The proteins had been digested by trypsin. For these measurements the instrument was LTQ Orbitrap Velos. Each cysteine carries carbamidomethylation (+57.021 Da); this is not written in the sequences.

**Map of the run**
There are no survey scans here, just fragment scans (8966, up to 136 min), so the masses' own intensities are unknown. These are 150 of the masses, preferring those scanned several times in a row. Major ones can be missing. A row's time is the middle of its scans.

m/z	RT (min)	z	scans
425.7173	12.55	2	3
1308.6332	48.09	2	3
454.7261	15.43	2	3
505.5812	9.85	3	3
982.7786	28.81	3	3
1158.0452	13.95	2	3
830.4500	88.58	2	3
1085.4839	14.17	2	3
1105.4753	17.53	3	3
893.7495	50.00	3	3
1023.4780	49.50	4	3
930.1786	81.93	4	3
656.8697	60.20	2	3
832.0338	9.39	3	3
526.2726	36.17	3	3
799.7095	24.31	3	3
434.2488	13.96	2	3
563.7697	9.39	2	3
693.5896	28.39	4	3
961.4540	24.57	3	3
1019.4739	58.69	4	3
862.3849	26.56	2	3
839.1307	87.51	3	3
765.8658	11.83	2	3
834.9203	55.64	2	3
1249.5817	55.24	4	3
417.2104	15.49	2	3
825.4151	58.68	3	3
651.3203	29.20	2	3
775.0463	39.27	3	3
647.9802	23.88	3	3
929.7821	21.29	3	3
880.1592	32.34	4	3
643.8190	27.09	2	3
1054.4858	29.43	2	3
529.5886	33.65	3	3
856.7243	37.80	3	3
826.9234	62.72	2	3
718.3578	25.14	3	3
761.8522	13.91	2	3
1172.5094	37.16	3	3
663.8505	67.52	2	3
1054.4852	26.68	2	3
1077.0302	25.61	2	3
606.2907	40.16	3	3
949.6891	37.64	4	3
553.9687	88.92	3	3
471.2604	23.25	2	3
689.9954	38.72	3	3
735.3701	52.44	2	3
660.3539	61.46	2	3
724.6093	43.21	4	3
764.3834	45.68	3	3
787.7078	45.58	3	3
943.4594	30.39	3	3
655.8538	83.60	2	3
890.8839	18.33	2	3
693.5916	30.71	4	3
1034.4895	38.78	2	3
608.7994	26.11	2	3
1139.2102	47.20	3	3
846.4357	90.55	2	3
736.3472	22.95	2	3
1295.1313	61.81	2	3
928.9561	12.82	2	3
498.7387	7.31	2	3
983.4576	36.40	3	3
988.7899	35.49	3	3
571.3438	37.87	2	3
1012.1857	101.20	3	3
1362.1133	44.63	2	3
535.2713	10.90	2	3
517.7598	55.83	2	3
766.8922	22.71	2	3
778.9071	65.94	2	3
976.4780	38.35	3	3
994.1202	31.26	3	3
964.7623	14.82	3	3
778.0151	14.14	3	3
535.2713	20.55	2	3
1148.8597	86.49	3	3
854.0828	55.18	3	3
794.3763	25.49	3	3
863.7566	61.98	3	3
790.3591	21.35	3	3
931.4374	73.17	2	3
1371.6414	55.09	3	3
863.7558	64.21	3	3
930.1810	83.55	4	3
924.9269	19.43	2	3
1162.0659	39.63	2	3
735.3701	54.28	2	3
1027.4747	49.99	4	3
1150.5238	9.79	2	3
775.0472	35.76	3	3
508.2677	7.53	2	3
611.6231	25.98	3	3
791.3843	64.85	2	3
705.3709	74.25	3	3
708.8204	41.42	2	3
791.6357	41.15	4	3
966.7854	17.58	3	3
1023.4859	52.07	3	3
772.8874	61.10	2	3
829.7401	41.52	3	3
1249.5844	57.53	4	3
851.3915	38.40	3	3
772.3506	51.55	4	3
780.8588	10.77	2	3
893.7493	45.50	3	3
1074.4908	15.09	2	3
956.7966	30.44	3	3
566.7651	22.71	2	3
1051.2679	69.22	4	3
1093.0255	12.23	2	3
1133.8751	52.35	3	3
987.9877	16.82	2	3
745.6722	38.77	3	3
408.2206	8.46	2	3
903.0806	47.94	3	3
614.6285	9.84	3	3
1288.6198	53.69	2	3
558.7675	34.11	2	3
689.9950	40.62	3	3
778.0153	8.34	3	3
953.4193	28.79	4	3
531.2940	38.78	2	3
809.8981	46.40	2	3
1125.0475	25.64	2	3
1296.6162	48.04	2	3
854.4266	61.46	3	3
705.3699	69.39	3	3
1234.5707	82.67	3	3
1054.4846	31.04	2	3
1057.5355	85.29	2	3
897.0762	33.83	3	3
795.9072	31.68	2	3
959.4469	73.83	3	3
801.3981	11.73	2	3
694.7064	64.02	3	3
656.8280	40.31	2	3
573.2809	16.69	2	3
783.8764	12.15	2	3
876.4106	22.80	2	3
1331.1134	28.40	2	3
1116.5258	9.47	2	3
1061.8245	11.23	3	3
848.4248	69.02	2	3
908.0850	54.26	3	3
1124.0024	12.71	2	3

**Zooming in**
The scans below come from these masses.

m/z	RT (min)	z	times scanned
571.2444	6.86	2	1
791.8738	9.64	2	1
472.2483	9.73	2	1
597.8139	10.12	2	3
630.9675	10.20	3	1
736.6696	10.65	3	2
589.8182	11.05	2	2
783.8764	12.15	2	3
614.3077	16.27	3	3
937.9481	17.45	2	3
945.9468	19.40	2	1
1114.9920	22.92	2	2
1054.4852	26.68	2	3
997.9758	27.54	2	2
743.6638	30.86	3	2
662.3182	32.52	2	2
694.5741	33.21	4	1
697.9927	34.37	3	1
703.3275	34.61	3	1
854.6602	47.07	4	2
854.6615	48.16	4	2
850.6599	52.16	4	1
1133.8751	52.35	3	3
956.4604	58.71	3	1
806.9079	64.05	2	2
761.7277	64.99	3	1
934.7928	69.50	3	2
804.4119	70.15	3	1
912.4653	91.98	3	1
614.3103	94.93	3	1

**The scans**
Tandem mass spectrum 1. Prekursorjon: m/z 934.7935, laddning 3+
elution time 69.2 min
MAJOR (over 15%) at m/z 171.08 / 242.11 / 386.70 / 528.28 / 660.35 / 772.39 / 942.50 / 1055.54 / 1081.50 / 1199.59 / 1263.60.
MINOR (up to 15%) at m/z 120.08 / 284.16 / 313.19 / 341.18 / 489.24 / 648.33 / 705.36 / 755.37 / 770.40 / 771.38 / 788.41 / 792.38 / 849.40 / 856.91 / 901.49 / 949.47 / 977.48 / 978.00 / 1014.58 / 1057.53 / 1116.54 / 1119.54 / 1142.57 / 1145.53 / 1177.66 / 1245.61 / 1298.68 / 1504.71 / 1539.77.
ID: GSP(+15.99)GPP(+15.99)GPIGPP(+15.99)GFP(+15.99)GAVGSP(+15.99)GLP(+15.99)GLQGER
Conf.: 25%
Interpreted peaks:
- y7, 772.39
- y10, 1055.54
- y12, 1199.59
- b14, 1263.60
- internal-P(+15.99)G, 171.08
- y7++, 386.70
- internal-P(+15.99)GA, 242.11
- y10++, 528.28
- y9, 942.50
- internal-P(+15.99)GAV, 341.18
- b17, 1504.71
- b9, 792.38
- internal-P(+15.99)GL, 284.16
- y11, 1142.57
- y16, 1539.77
- y16++, 770.40
- y13, 1298.68
- b10, 849.40
- y15-NH3++, 705.36
- b13, 1116.54
- y4, 489.24
- Imm-F, 120.08
- y7-NH3, 755.37
- y20++, 977.48

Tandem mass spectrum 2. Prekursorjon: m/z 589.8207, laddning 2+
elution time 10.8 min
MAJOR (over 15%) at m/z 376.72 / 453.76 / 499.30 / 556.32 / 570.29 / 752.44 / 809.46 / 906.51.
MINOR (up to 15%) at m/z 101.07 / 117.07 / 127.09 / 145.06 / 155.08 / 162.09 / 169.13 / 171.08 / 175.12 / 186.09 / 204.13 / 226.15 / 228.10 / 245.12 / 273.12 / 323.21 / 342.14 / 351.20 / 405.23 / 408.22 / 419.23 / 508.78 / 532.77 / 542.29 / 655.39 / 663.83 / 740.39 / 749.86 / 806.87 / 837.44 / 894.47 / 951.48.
ID: SGQPGPVGPAGVR
Conf.: 90%
Interpreted peaks:
- y10, 906.51
- y10++, 453.76
- y6, 556.32
- y9, 809.46
- y8++, 376.72
- y8, 752.44
- y5, 499.30
- b2, 145.06
- internal-PG, 155.08
- b3, 273.12
- y7, 655.39
- y9++, 405.23
- internal-PG-CO, 127.09
- Imm-Q, 101.07
- internal-PGPV, 351.20
- y1, 175.12
- internal-PGPVG, 408.22
- a2, 117.07
- internal-GQ, 186.09
- a3, 245.12

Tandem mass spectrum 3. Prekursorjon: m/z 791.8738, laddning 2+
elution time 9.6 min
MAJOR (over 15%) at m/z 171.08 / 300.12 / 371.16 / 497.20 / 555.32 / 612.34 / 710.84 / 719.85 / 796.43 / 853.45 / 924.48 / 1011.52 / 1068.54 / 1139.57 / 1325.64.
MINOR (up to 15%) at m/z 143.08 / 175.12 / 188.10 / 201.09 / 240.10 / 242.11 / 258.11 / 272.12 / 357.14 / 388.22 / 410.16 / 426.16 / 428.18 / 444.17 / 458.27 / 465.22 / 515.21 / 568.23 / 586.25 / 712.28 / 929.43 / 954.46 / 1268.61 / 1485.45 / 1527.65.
ID: GSP(+15.99)GEAGSAGP(+15.99)AGPP(+15.99)GLR
Conf.: 75%
Interpreted peaks:
- y12, 1068.54
- y9, 853.45
- y16++, 719.85
- y13, 1139.57
- internal-P(+15.99)GE, 300.12
- y8, 796.43
- y10, 924.48
- internal-P(+15.99)GEA, 371.16
- y11, 1011.52
- y6, 612.34
- y5, 555.32
- internal-P(+15.99)G, 171.08
- b6-H2O, 497.20
- y15, 1325.64
- y16-H2O++, 710.84
- b6, 515.21
- y1, 175.12
- b5-H2O, 426.16
- internal-P(+15.99)GEAG, 428.18
- b3-H2O, 240.10
- y14, 1268.61
- y4, 458.27
- internal-AGP(+15.99), 242.11
- internal-P(+15.99)G-CO, 143.08
- b9-H2O, 712.28
- b3, 258.11
- b5, 444.17
- internal-SP(+15.99), 201.09

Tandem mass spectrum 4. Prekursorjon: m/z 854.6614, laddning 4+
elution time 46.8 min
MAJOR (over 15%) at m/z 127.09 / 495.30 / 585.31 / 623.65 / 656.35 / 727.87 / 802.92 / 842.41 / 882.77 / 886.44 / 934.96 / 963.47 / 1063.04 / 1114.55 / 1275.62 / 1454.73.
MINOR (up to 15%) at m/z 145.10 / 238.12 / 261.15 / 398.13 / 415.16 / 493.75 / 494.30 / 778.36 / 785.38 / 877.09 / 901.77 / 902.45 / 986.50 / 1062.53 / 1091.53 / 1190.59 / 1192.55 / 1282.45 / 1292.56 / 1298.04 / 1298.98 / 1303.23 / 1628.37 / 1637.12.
ID: unidentified

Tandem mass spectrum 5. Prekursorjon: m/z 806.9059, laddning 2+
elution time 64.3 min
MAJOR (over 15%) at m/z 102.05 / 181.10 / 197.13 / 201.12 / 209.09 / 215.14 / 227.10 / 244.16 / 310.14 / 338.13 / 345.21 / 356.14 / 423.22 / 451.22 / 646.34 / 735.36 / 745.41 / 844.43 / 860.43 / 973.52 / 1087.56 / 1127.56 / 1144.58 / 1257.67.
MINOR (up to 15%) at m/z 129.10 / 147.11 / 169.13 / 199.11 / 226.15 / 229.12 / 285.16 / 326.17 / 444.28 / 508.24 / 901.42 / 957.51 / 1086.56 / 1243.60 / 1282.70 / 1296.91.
ID: EPEIGNLN(+0.98)VSDVTPK
Conf.: 99%
Interpreted peaks:
- b3-H2O, 338.13
- y11, 1144.58
- y2, 244.16
- y8, 860.43
- y3, 345.21
- b2-H2O, 209.09
- a1, 102.05
- y6, 646.34
- y10, 1087.56
- b4-H2O, 451.22
- y7, 745.41
- y11-NH3, 1127.56
- y9, 973.52
- b2, 227.10
- internal-VT, 201.12
- b3, 356.14
- b7-H2O, 735.36
- y12, 1257.67
- y2-H2O, 226.15
- a2, 199.11
- y1-H2O, 129.10
- y4, 444.28
- b5-H2O, 508.24
- internal-LN(+0.98), 229.12
- y1, 147.11
- internal-IGN, 285.16

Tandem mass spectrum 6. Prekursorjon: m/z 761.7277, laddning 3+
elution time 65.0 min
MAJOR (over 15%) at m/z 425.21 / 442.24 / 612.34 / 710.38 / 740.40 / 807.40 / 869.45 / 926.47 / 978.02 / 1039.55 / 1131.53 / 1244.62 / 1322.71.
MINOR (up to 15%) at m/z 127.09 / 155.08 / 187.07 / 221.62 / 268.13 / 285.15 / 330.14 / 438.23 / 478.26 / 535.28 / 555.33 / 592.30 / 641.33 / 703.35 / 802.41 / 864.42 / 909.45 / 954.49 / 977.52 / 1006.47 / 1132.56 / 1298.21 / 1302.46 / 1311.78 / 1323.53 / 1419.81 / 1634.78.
ID: GSQGPP(+15.99)GPIGPP(+15.99)GLIGEQGIP(+15.99)GPR
Conf.: 60%
Interpreted peaks:
- y9, 926.47
- y4, 442.24
- y6, 612.34
- y7, 740.40
- y10, 1039.55
- y14++, 710.38
- b14, 1244.62
- y4-NH3, 425.21
- y13, 1322.71
- y8, 869.45
- b9, 807.40
- b13, 1131.53
- b10, 864.42
- y20++, 977.52
- b4, 330.14
- internal-PP(+15.99)GPI, 478.26
- y5, 555.33
- internal-P(+15.99)GPIG, 438.23
- internal-GE, 187.07
- y4++, 221.62
- internal-GPP(+15.99), 268.13
- internal-GP-CO, 127.09
- internal-GP, 155.08
- y9-NH3, 909.45

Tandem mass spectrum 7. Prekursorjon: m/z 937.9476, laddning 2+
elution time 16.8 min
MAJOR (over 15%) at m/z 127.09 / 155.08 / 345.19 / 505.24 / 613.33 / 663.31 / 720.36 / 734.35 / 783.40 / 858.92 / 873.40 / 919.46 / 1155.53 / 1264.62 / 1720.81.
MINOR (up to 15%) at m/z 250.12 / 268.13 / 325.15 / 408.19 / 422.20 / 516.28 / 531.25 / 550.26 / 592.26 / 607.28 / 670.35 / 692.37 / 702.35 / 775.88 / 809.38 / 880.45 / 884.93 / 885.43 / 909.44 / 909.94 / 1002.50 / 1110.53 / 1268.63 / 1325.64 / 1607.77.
ID: GPP(+15.99)GPQGLPGQP(+15.99)GTAGEP(+15.99)GR
Conf.: 75%
Interpreted peaks:
- y12, 1155.53
- a2, 127.09
- b8, 720.36
- y9, 873.40
- y18, 1720.81
- b2, 155.08
- y3, 345.19
- b8-H2O, 702.35
- y19++ isotope, 909.94
- y14, 1325.64
- b3-H2O, 250.12
- y19++, 909.44
- b5, 422.20
- b4, 325.15
- b3, 268.13
- y17, 1607.77
- b7, 607.28
- b6, 550.26
- a8, 692.37
- b11, 1002.50
- y13, 1268.63
- y5, 531.25
- y16++, 775.88

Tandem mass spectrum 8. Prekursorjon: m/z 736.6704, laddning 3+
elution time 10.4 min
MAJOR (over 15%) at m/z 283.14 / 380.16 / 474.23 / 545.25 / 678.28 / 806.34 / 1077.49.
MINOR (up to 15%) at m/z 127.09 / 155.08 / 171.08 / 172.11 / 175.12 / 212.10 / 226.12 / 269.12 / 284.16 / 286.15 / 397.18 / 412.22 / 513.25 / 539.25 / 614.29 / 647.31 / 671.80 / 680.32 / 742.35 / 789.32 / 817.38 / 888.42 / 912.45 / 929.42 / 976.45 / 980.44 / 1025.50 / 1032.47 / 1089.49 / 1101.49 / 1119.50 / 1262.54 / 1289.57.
ID: GPAGPP(+15.99)GPP(+15.99)GASGSP(+15.99)GLQGM(+15.99)P(+15.99)GER
Conf.: 65%
Interpreted peaks:
- y10++, 545.25
- y6, 678.28
- b4, 283.14
- y4, 474.23
- y7, 806.34
- y6-CH4SO, 614.29
- b14, 1119.50
- y10, 1089.49
- y10-CH4SO, 1025.50
- internal-P(+15.99)G, 171.08
- b14-H2O, 1101.49
- b9-H2O, 742.35
- b11, 888.42
- y9, 976.45
- b8, 647.31
- y10-CH4SO++, 513.25
- b16, 1289.57
- y2-H2O, 286.15
- a2, 127.09
- b13, 1032.47
- y1, 175.12
- internal-P(+15.99)GL, 284.16
- internal-P(+15.99)GLQ, 412.22
- y9-CH4SO, 912.45
- b10, 817.38
- b3, 226.12
- b2, 155.08
- y7-NH3, 789.32

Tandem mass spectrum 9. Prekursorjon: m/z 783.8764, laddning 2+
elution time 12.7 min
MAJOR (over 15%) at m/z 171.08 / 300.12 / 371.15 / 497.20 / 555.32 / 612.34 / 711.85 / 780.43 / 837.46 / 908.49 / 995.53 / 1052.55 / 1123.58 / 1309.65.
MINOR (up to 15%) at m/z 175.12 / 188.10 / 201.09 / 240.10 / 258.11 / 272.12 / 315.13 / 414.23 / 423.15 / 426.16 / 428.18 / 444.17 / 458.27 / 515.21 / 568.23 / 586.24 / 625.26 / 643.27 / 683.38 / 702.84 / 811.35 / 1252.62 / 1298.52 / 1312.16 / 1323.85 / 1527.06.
ID: GSP(+15.99)GEAGSAGPAGPP(+15.99)GLR
Conf.: 75%
Interpreted peaks:
- y9, 837.46
- y12, 1052.55
- y16++, 711.85
- y13, 1123.58
- internal-P(+15.99)GE, 300.12
- y8, 780.43
- y10, 908.49
- y11, 995.53
- y6, 612.34
- internal-P(+15.99)GEA, 371.15
- y5, 555.32
- internal-P(+15.99)G, 171.08
- b6-H2O, 497.20
- y15, 1309.65
- y16-H2O++, 702.84
- b6, 515.21
- y4, 458.27
- internal-P(+15.99)GEAG, 428.18
- y14, 1252.62
- y1, 175.12
- b5, 444.17
- b5-H2O, 426.16
- b3, 258.11
- y7, 683.38
- internal-SP(+15.99), 201.09
- b3-H2O, 240.10
- b4, 315.13

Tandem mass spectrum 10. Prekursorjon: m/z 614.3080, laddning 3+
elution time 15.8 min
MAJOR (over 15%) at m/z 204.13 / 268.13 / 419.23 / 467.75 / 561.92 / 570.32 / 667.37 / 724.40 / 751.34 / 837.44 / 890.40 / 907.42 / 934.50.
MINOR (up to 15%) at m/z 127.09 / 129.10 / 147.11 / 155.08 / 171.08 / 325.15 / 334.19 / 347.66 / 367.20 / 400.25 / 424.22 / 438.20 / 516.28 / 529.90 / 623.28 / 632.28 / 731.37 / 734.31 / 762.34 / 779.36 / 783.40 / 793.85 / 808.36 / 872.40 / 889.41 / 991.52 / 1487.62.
ID: VGPP(+15.99)GPSGNAGPP(+15.99)GPP(+15.99)GPVGK
Conf.: 70%
Interpreted peaks:
- y9, 837.44
- y10++, 467.75
- y7, 667.37
- b11, 907.42
- y2, 204.13
- y10, 934.50
- y8, 724.40
- y6, 570.32
- b11-NH3, 890.40
- internal-GPP(+15.99), 268.13
- y9++, 419.23
- y7++, 334.19
- y11, 991.52
- internal-GP-CO, 127.09
- b11-H2O, 889.41
- b5, 424.22
- internal-GP, 155.08
- b4, 367.20
- b9, 779.36
- a2, 129.10
- b9-NH3, 762.34
- y1, 147.11
- internal-P(+15.99)G, 171.08
- internal-P(+15.99)GPP(+15.99)G, 438.20
- internal-GPP(+15.99)G, 325.15
- y4, 400.25

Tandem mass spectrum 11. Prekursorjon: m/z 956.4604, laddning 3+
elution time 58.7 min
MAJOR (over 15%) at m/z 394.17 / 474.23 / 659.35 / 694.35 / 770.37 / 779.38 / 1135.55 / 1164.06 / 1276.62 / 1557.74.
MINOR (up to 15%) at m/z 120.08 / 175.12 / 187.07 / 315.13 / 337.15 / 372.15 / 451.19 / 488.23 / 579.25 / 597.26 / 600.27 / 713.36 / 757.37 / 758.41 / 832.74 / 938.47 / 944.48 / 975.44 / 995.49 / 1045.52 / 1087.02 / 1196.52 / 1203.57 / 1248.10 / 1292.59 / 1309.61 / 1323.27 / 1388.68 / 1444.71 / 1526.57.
ID: GIP(+15.99)GSP(+15.99)GPKGDTGLP(+15.99)GVDGRDGIP(+15.99)GMP(+15.99)GTK
Conf.: 30%
Interpreted peaks:
- y23++, 1135.55
- y24++, 1164.06
- y22++, 1087.02
- y27++, 1292.59
- b11, 995.49

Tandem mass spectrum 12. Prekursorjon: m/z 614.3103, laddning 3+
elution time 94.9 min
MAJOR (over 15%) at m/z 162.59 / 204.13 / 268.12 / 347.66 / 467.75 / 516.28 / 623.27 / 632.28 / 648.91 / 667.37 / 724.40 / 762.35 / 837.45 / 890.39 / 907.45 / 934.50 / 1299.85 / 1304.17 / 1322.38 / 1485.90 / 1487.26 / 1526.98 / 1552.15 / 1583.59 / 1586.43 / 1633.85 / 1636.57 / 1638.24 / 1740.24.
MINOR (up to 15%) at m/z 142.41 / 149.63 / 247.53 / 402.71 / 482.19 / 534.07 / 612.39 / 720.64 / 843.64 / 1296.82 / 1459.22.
ID: VGPP(+15.99)GPSGNAGPP(+15.99)GPP(+15.99)GPVGK
Conf.: 30%
Interpreted peaks:
- y9, 837.45
- y10++, 467.75
- y7, 667.37
- y8, 724.40
- y10, 934.50
- y2, 204.13
- b11-NH3, 890.39

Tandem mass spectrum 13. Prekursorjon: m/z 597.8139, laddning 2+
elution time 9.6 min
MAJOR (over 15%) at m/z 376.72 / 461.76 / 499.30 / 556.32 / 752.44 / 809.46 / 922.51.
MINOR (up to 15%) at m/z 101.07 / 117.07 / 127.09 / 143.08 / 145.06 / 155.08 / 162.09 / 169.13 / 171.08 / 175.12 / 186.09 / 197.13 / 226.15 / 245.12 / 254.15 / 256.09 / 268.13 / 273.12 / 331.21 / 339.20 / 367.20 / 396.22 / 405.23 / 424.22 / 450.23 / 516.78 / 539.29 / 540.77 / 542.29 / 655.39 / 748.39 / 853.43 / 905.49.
Against scan 2, the neutral mass is about 15.99 Da heavier. The peaks in common include that scan's y1, y5, y6, y7, y8, y8++, y9 and y9++. Shifted by that mass, divided by the ion's charge: scan 2's y10 to 922.51, y10++ to 461.76.
ID: SGQP(+15.99)GPVGPAGVR
Conf.: 90%
Interpreted peaks:
- y10, 922.51
- y6, 556.32
- y10++, 461.76
- y8++, 376.72
- y8, 752.44
- y9, 809.46
- y5, 499.30
- b2, 145.06
- b3, 273.12
- internal-P(+15.99)G, 171.08
- y7, 655.39
- internal-PV-CO, 169.13
- internal-P(+15.99)GPV, 367.20
- y9++, 405.23
- internal-GQ, 186.09
- internal-P(+15.99)GPVG, 424.22
- a2, 117.07
- a3, 245.12
- internal-PV, 197.13
- y1, 175.12
- Imm-Q, 101.07
- y10-NH3, 905.49
- internal-P(+15.99)GP, 268.13
- internal-GPV, 254.15
- internal-GP, 155.08
- internal-P(+15.99)G-CO, 143.08
- b3-NH3, 256.09
- y3, 331.21
- y6-NH3, 539.29
- internal-GP-CO, 127.09

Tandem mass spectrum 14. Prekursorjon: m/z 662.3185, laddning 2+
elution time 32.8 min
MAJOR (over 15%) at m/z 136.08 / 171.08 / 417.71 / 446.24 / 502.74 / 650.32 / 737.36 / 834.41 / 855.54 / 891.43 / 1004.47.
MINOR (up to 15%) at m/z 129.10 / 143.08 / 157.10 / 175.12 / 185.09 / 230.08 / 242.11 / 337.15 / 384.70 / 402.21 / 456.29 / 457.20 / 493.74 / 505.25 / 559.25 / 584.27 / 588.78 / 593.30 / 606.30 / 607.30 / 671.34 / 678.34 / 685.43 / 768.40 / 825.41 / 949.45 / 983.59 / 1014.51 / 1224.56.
ID: VGYP(+15.99)GPSGFP(+15.99)GTR
Conf.: 75%
Interpreted peaks:
- y10++, 502.74
- y10, 1004.47
- Imm-Y, 136.08
- y8++, 417.71
- y9, 891.43
- y8, 834.41
- y4, 446.24
- y6, 650.32
- y7, 737.36
- internal-P(+15.99)G, 171.08
- y1, 175.12
- y11++, 584.27
- b2, 157.10
- internal-P(+15.99)G-CO, 143.08
- internal-P(+15.99)GPSGF, 559.25
- y5, 593.30
- y12, 1224.56
- internal-GPS, 242.11
- y10-H2O++, 493.74
- internal-PS, 185.09
- a2, 129.10

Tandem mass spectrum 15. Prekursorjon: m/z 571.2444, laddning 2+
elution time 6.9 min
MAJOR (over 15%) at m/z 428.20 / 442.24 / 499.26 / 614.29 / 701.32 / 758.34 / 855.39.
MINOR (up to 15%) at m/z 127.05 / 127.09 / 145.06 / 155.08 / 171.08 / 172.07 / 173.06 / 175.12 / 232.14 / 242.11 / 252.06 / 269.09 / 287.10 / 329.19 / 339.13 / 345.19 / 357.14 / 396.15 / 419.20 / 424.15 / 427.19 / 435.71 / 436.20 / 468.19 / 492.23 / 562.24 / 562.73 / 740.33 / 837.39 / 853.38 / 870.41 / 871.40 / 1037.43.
ID: DGNPGSDGPP(+15.99)GR
Conf.: 70%
Interpreted peaks:
- y9++, 428.20
- y9, 855.39
- y5, 499.26
- y8, 758.34
- y7, 701.32
- y4, 442.24
- y6, 614.29
- b3, 287.10
- y9-H2O++, 419.20
- internal-PGSD, 357.14
- p-NH3++, 562.73
- b2, 173.06
- y3, 345.19
- internal-PG, 155.08
- b3-H2O, 269.09
- b5-NH3, 424.15
- y2, 232.14
- internal-PGS, 242.11
- y8-H2O, 740.33
- a2, 145.06
- y1, 175.12
- internal-P(+15.99)G, 171.08
- internal-GN, 172.07
- y9-H2O, 837.39
- internal-PG-CO, 127.09
- p-H2O++, 562.24

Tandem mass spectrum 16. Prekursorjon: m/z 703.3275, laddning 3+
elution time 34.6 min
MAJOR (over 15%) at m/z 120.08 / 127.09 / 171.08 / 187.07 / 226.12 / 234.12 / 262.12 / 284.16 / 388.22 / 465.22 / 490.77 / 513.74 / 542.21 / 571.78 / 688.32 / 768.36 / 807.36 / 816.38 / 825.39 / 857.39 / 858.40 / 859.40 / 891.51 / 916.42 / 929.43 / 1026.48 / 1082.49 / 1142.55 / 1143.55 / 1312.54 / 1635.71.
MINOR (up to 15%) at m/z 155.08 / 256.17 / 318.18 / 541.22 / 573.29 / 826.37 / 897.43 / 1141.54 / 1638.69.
ID: GEAGPP(+15.99)GPAGFAGPP(+15.99)GADGQP(+15.99)GAK
Conf.: 35%
Interpreted peaks:
- y11++, 513.74
- y10, 929.43
- y4, 388.22
- Imm-F, 120.08
- b13, 1082.49
- y10++, 465.22
- y11, 1026.48
- y7, 688.32
- b10, 807.36
- internal-P(+15.99)GADGQ, 542.21
- b2, 187.07
- y9, 816.38
- internal-AGP, 226.12
- y20++, 897.43
- y6, 573.29

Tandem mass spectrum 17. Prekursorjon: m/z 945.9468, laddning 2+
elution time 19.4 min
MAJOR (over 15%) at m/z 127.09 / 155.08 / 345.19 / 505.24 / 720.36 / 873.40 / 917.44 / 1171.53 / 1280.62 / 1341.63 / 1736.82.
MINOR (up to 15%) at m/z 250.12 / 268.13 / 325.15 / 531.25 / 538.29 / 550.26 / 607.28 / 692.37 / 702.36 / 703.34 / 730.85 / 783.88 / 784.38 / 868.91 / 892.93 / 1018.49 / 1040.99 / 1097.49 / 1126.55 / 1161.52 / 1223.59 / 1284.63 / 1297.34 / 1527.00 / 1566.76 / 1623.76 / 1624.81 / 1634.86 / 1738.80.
ID: GPP(+15.99)GPQGLP(+15.99)GQP(+15.99)GTAGEP(+15.99)GR
Conf.: 75%
Interpreted peaks:
- y12, 1171.53
- y9, 873.40
- a2, 127.09
- b8, 720.36
- y18, 1736.82
- y3, 345.19
- b2, 155.08
- y14, 1341.63
- y19++, 917.44
- b8-H2O, 702.36
- y7, 703.34
- y18++, 868.91
- b11, 1018.49
- b3, 268.13
- y16++ isotope, 784.38
- b6, 550.26
- y16, 1566.76
- y17, 1623.76
- b4, 325.15
- y5, 531.25
- b7, 607.28
- a8, 692.37
- b3-H2O, 250.12
- y13, 1284.63
- y16++, 783.88

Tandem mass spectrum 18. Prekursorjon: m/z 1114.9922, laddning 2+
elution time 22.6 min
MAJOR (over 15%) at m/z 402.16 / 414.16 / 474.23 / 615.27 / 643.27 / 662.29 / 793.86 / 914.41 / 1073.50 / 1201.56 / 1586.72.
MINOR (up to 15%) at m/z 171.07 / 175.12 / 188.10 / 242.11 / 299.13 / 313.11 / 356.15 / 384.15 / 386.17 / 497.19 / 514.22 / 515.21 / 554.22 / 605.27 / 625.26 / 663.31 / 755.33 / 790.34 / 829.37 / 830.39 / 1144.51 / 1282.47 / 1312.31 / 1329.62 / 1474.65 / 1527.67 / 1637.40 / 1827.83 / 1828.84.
ID: GDTGAP(+15.99)GAP(+15.99)GSQGAP(+15.99)GLQGMP(+15.99)GER
Conf.: 75%
Interpreted peaks:
- y10, 1073.50
- y16, 1586.72
- y19++, 914.41
- y4, 474.23
- y16++, 793.86
- y12, 1201.56
- b8, 643.27
- y6, 662.29
- b5, 402.16
- a8, 615.27
- y19 isotope, 1828.84
- y7, 790.34
- internal-GAP(+15.99), 242.11
- internal-P(+15.99)GSQGA, 514.22
- b8-H2O, 625.26
- y19, 1827.83
- y13, 1329.62
- b5-H2O, 384.15
- b6-H2O, 497.19
- b4-H2O, 313.11
- y1, 175.12
- y17++, 829.37
- internal-P(+15.99)G, 171.07
- b7-H2O, 554.22
- internal-P(+15.99)GSQ, 386.17
- y5, 605.27
- b6, 515.21
- internal-GAP(+15.99)G, 299.13

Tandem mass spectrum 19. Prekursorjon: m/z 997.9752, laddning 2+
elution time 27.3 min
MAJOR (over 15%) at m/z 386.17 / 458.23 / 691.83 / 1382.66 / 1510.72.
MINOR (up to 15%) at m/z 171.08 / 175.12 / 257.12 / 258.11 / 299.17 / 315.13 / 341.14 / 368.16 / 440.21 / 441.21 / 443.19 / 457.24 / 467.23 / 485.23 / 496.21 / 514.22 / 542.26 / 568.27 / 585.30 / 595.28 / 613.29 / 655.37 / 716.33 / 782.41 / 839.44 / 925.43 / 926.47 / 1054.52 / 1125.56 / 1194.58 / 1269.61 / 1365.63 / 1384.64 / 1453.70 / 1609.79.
ID: GEAGAVGAP(+15.99)GSAGASGPGGLPGER
Conf.: 90%
Interpreted peaks:
- y16, 1382.66
- y18, 1510.72
- y4, 458.23
- y16++, 691.83
- b5, 386.17
- y12, 1054.52
- y10, 926.47
- b8-H2O, 595.28
- y17, 1453.70
- b3, 258.11
- b8, 613.29
- y8, 782.41
- y9, 839.44
- y19, 1609.79
- b5-H2O, 368.16
- y13, 1125.56
- b4, 315.13
- a6, 457.24
- y14-H2O, 1194.58
- internal-P(+15.99)G, 171.08
- y15, 1269.61
- internal-AGAV, 299.17
- b6, 485.23
- a8, 585.30
- y1, 175.12
- b6-H2O, 467.23
- y16-NH3, 1365.63
- b7, 542.26
- y4-NH3, 441.21

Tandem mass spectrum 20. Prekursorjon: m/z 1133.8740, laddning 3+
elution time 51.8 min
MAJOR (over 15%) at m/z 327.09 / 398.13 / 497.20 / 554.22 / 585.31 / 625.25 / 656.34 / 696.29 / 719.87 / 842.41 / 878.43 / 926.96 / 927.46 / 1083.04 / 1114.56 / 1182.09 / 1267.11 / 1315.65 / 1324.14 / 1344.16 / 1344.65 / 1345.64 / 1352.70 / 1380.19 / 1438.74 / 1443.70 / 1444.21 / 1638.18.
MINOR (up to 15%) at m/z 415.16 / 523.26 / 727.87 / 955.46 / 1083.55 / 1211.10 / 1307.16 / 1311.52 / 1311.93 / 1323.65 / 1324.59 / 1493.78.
ID: GNDGAVGAAGPP(+15.99)GPTGPTGPP(+15.99)GFP(+15.99)GAVGAKGEAGPQGAR
Conf.: 35%
Interpreted peaks:
- y30++ isotope, 1344.65
- y29++, 1315.65
- y16, 1438.74
- y9, 842.41
- y30++, 1344.16
- b5-NH3, 398.13
- y33++ isotope, 1444.21
- y16++, 719.87
- y20++ isotope, 927.46
- y28++, 1267.11
- y20++, 926.96
- b7-NH3, 554.22
- b8-NH3, 625.25
- y7, 656.34
- b4-NH3, 327.09
- b6-NH3, 497.20
- y33++, 1443.70
- b9-NH3, 696.29
- y26++, 1182.09
- y24++, 1083.04
- y19++, 878.43
- y6, 585.31
- b5, 415.16

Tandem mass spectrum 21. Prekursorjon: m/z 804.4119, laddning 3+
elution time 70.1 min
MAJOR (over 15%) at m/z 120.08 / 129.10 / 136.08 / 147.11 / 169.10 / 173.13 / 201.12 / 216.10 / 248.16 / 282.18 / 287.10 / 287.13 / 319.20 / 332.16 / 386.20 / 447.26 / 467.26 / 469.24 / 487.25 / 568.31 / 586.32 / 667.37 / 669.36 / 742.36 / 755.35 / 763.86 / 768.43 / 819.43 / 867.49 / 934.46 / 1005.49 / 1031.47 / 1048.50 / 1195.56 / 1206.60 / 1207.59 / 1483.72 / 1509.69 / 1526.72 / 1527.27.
ID: TVTNAVVTVPAYFNDSQR(+0.98)QATK
Conf.: 90%
Interpreted peaks:
- a2, 173.13
- Imm-Y, 136.08
- b2, 201.12
- internal-PA, 169.10
- b6-H2O, 568.31
- b5, 487.25
- b5-H2O, 469.24
- internal-TNA, 287.13
- internal-PAY, 332.16
- y4, 447.26
- Imm-F, 120.08
- y13, 1526.72
- y9, 1048.50
- internal-VTNA, 386.20
- b8-H2O, 768.43
- b9-H2O, 867.49
- b6, 586.32
- y7, 819.43
- y1, 147.11
- b7-H2O, 667.37
- y9-NH3, 1031.47
- internal-TN, 216.10
- y3, 319.20
- y13-NH3++, 755.35
- y13++, 763.86
- y2, 248.16
- y13-NH3, 1509.69
- y10, 1195.56
- y1-H2O, 129.10
- y8, 934.46

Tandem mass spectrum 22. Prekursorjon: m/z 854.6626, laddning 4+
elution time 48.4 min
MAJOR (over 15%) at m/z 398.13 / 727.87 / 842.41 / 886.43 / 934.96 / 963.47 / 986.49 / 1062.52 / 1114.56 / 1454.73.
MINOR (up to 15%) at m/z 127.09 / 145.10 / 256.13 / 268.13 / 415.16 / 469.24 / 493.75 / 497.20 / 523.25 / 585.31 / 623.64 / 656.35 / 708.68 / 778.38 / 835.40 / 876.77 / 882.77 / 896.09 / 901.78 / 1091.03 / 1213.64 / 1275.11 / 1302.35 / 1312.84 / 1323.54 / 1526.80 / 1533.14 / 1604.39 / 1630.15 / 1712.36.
ID: unassigned

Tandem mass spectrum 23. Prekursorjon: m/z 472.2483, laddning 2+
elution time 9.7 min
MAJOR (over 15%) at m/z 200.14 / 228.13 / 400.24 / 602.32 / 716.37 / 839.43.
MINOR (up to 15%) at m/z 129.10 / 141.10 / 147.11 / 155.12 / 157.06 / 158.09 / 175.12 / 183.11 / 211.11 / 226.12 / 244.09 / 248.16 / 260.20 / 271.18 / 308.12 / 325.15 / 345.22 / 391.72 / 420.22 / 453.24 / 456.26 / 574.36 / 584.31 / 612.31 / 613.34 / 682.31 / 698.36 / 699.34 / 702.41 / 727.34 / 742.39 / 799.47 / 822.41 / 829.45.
ID: NLNEQGLR
Conf.: 99%
Interpreted peaks:
- y6, 716.37
- a2, 200.14
- y5, 602.32
- b2, 228.13
- y1, 175.12
- y6-NH3, 699.34
- y3, 345.22
- y5-H2O, 584.31
- y4-NH3, 456.26
- y7, 829.45
- b2-NH3, 211.11
- y6-H2O, 698.36
- y1-NH3, 158.09
- y2-NH3, 271.18
- b3-NH3, 325.15
- internal-NE, 244.09

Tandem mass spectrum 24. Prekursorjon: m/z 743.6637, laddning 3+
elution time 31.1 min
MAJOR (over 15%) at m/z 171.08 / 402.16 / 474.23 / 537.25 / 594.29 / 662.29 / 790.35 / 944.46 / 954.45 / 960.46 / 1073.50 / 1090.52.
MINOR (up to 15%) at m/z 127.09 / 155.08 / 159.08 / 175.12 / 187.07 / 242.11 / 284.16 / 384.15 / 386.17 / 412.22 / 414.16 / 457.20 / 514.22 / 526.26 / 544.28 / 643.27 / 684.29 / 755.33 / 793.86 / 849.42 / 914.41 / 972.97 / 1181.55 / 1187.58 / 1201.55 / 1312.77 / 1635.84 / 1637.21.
ID: GDTGAP(+15.99)GAP(+15.99)GSQGAP(+15.99)GLQGMP(+15.99)GER
Conf.: 40%
Interpreted peaks:
- y10, 1073.50
- y6, 662.29
- y10++, 537.25
- y4, 474.23
- y7, 790.35
- internal-P(+15.99)G, 171.08
- b5, 402.16
- y9, 960.46
- b5-H2O, 384.15
- internal-P(+15.99)GSQGA, 514.22
- y12, 1201.55
- internal-P(+15.99)GLQ, 412.22
- internal-P(+15.99)GSQ, 386.17
- b8, 643.27
- internal-GAP(+15.99), 242.11
- y19++, 914.41
- y4-NH3, 457.20
- y16++, 793.86
- y1, 175.12
- internal-GE, 187.07
- internal-TG, 159.08
- internal-P(+15.99)GL, 284.16

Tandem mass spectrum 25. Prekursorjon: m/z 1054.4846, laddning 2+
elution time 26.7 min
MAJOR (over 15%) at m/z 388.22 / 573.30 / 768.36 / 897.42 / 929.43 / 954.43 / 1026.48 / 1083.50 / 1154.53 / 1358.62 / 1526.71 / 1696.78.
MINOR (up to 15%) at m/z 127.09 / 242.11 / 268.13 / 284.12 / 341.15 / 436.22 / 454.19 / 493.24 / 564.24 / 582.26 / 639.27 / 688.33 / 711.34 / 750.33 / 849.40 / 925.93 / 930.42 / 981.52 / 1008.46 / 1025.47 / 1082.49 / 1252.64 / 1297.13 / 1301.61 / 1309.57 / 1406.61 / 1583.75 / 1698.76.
ID: GEAGPP(+15.99)GPAGFAGPP(+15.99)GADGQP(+15.99)GAK
Conf.: 75%
Interpreted peaks:
- y20++, 897.42
- y4, 388.22
- y11, 1026.48
- y12, 1083.50
- y6, 573.30
- y13, 1154.53
- y17, 1526.71
- y15, 1358.62
- y19, 1696.78
- b11, 954.43
- y10, 929.43
- b9, 750.33
- y7, 688.33
- internal-PP(+15.99)GPAG, 493.24
- b12, 1025.47
- y21++, 925.93
- internal-GPP(+15.99), 268.13
- b13, 1082.49
- y14, 1301.61
- b7-H2O, 564.24
- b7, 582.26
- internal-PP(+15.99)GAD, 454.19
- internal-QP(+15.99), 242.11
- y11-H2O, 1008.46
- internal-PP(+15.99)GPA, 436.22
- y18, 1583.75

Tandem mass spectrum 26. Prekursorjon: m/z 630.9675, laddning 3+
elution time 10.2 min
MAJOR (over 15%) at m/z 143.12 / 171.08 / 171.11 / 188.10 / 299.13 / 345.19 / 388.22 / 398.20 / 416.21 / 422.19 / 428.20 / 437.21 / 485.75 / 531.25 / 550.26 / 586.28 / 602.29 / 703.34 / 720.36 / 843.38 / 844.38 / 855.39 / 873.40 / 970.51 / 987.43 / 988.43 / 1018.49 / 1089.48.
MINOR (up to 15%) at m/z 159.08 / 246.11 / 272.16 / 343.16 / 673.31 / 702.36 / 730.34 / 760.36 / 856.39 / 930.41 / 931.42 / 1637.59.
ID: GPP(+15.99)GPQGLP(+15.99)GQP(+15.99)GTAGEP(+15.99)GR
Conf.: 20%
Alternative assignments: GP(+15.99)PGPQGLP(+15.99)GQP(+15.99)GTAGEP(+15.99)GR (15%)
Interpreted peaks for the leading candidate:
- y9, 873.40
- y12++, 586.28
- internal-GL-CO, 143.12
- y5, 531.25
- b8, 720.36
- internal-P(+15.99)GQ, 299.13
- y9-H2O, 855.39
- y9++, 437.21
- y6, 602.29
- internal-GL, 171.11
- y9-H2O++, 428.20
- y3, 345.19
- b11, 1018.49
- b6, 550.26
- internal-P(+15.99)G, 171.08
- y7, 703.34
- b8-H2O, 702.36
- y8, 760.36
- y7-H2O++, 343.16
- y9-NH3, 856.39
- internal-GT, 159.08

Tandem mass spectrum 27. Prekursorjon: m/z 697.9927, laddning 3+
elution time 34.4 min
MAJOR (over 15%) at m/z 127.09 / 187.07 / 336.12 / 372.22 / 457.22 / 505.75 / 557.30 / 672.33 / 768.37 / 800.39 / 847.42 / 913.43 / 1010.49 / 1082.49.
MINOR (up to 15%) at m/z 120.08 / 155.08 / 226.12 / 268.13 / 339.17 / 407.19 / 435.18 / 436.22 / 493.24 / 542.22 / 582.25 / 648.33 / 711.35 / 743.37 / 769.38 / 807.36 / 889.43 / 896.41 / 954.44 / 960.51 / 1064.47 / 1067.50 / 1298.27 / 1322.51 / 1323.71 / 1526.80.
ID: GEAGPP(+15.99)GPAGFAGPP(+15.99)GADGQPGAK
Conf.: 70%
Interpreted peaks:
- y10, 913.43
- y11++, 505.75
- y4, 372.22
- y10++, 457.22
- y11, 1010.49
- b13, 1082.49
- internal-GP-CO, 127.09
- y9, 800.39
- y6, 557.30
- b2, 187.07
- y7, 672.33
- Imm-F, 120.08
- y12, 1067.50
- y20++, 889.43
- internal-GP, 155.08
- internal-PP(+15.99)GPAG, 493.24
- b10, 807.36
- y10-NH3, 896.41
- y8, 743.37
- internal-AGPP(+15.99), 339.17
- internal-GPP(+15.99), 268.13
- b13-H2O, 1064.47
- internal-P(+15.99)GADGQ, 542.22
- b7, 582.25
- internal-PP(+15.99)GPA, 436.22
- internal-QP, 226.12

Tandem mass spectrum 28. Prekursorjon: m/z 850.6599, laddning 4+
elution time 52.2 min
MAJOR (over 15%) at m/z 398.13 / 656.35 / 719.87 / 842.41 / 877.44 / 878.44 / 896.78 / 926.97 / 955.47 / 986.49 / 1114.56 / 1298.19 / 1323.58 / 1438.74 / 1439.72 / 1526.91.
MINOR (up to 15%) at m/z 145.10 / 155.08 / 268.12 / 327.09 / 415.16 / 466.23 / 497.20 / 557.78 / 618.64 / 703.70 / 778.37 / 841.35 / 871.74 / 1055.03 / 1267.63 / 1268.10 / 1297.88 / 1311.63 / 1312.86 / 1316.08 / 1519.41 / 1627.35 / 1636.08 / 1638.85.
ID: unknown

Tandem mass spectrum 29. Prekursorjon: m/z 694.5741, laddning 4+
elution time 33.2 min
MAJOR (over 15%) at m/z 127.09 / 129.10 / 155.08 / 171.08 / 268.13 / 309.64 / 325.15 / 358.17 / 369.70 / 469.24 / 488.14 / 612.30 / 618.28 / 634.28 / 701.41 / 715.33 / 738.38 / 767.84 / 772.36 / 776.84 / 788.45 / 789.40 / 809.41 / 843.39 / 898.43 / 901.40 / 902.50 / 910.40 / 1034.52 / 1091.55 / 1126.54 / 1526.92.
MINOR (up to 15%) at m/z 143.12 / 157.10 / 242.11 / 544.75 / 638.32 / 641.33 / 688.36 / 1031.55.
ID: QGPSGASGERGP(+15.99)P(+15.99)GPMGPP(+15.99)GLAGPP(+15.99)GESGR
Conf.: 15%
Alternative assignments: QGP(+15.99)SGASGERGPP(+15.99)GPMGPP(+15.99)GLAGPP(+15.99)GESGR (15%)
Interpreted peaks for the leading candidate:
- y6, 618.28
- y7++, 358.17
- y8, 772.36
- y7, 715.33
- b20-H2O++, 901.40
- b17++, 776.84
- y9, 843.39
- internal-P(+15.99)GP, 268.13
- b17-H2O++, 767.84
- b20++, 910.40
- b14++, 634.28
- internal-GP-CO, 127.09
- y12, 1126.54
- internal-GP, 155.08
- internal-GPP(+15.99)G, 325.15
- internal-GP(+15.99), 171.08
- y6++, 309.64
- y13++, 612.30
- internal-GPS, 242.11

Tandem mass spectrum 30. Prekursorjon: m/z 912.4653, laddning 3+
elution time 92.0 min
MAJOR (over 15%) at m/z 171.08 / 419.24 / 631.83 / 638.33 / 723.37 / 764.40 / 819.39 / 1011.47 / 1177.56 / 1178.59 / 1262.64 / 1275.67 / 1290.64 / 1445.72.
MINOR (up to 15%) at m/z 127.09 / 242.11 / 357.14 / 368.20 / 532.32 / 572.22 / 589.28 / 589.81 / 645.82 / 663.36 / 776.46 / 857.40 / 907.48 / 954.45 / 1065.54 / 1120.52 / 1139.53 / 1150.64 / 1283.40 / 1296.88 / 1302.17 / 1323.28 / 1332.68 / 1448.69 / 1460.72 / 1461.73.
ID: GP(+15.99)P(+15.99)GRPGLP(+15.99)GADGLP(+15.99)GPP(+15.99)GTMLMLPFR
Conf.: 15%
Alternative assignments: GP(+15.99)PGRP(+15.99)GLP(+15.99)GADGLP(+15.99)GPP(+15.99)GTMLMLPFR (15%); GPP(+15.99)GRP(+15.99)GLP(+15.99)GADGLP(+15.99)GPP(+15.99)GTMLMLPFR (10%)
Interpreted peaks for the leading candidate:
- y11++, 638.33
- y13, 1445.72
- b14, 1290.64
- a14, 1262.64
- y10, 1178.59
- y13++, 723.37
- y3, 419.24
- b13, 1177.56
- y11, 1275.67
- b2, 171.08
- b8, 764.40
- y12, 1332.68
- b12, 1120.52
- y10++, 589.81
- b14++, 645.82
- y7, 907.48
- b16 isotope, 1461.73
- y6, 776.46
- b13++, 589.28
- y5, 663.36
- internal-P(+15.99)GAD, 357.14
- y9, 1065.54
- b16, 1460.72
- y4, 532.32
- internal-P(+15.99)GA, 242.11

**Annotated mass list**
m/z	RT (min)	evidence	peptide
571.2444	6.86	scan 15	DGNPGSDGPP(+15.99)GR (uncertain)
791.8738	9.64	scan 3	GSP(+15.99)GEAGSAGP(+15.99)AGPP(+15.99)GLR (uncertain)
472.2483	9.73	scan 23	NLNEQGLR
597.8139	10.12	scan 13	SGQP(+15.99)GPVGPAGVR
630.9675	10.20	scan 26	GPP(+15.99)GPQGLP(+15.99)GQP(+15.99)GTAGEP(+15.99)GR (only a guess)
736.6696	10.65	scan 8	GPAGPP(+15.99)GPP(+15.99)GASGSP(+15.99)GLQGM(+15.99)P(+15.99)GER (uncertain)
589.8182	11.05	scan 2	SGQPGPVGPAGVR
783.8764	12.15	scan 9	GSP(+15.99)GEAGSAGPAGPP(+15.99)GLR (uncertain)
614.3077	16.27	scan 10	VGPP(+15.99)GPSGNAGPP(+15.99)GPP(+15.99)GPVGK (uncertain)
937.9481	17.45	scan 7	GPP(+15.99)GPQGLPGQP(+15.99)GTAGEP(+15.99)GR (uncertain)
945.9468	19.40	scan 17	GPP(+15.99)GPQGLP(+15.99)GQP(+15.99)GTAGEP(+15.99)GR (uncertain)
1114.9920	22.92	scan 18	GDTGAP(+15.99)GAP(+15.99)GSQGAP(+15.99)GLQGMP(+15.99)GER (uncertain)
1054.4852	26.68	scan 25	GEAGPP(+15.99)GPAGFAGPP(+15.99)GADGQP(+15.99)GAK (uncertain)
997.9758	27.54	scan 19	GEAGAVGAP(+15.99)GSAGASGPGGLPGER
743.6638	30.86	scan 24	GDTGAP(+15.99)GAP(+15.99)GSQGAP(+15.99)GLQGMP(+15.99)GER (only a guess)
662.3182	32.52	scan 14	VGYP(+15.99)GPSGFP(+15.99)GTR (uncertain)
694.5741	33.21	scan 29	QGPSGASGERGP(+15.99)P(+15.99)GPMGPP(+15.99)GLAGPP(+15.99)GESGR (only a guess)
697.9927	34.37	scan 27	GEAGPP(+15.99)GPAGFAGPP(+15.99)GADGQPGAK (uncertain)
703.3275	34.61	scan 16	GEAGPP(+15.99)GPAGFAGPP(+15.99)GADGQP(+15.99)GAK (only a guess)
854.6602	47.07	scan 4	unknown
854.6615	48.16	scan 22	unknown
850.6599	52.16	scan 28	unknown
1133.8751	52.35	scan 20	GNDGAVGAAGPP(+15.99)GPTGPTGPP(+15.99)GFP(+15.99)GAVGAKGEAGPQGAR (only a guess)
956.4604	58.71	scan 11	GIP(+15.99)GSP(+15.99)GPKGDTGLP(+15.99)GVDGRDGIP(+15.99)GMP(+15.99)GTK (only a guess)
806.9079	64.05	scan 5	EPEIGNLN(+0.98)VSDVTPK
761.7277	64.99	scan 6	GSQGPP(+15.99)GPIGPP(+15.99)GLIGEQGIP(+15.99)GPR (uncertain)
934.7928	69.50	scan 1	GSP(+15.99)GPP(+15.99)GPIGPP(+15.99)GFP(+15.99)GAVGSP(+15.99)GLP(+15.99)GLQGER (only a guess)
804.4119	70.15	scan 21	TVTNAVVTVPAYFNDSQR(+0.98)QATK
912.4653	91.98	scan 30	GP(+15.99)P(+15.99)GRPGLP(+15.99)GADGLP(+15.99)GPP(+15.99)GTMLMLPFR (only a guess)
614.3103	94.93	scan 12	VGPP(+15.99)GPSGNAGPP(+15.99)GPP(+15.99)GPVGK (only a guess)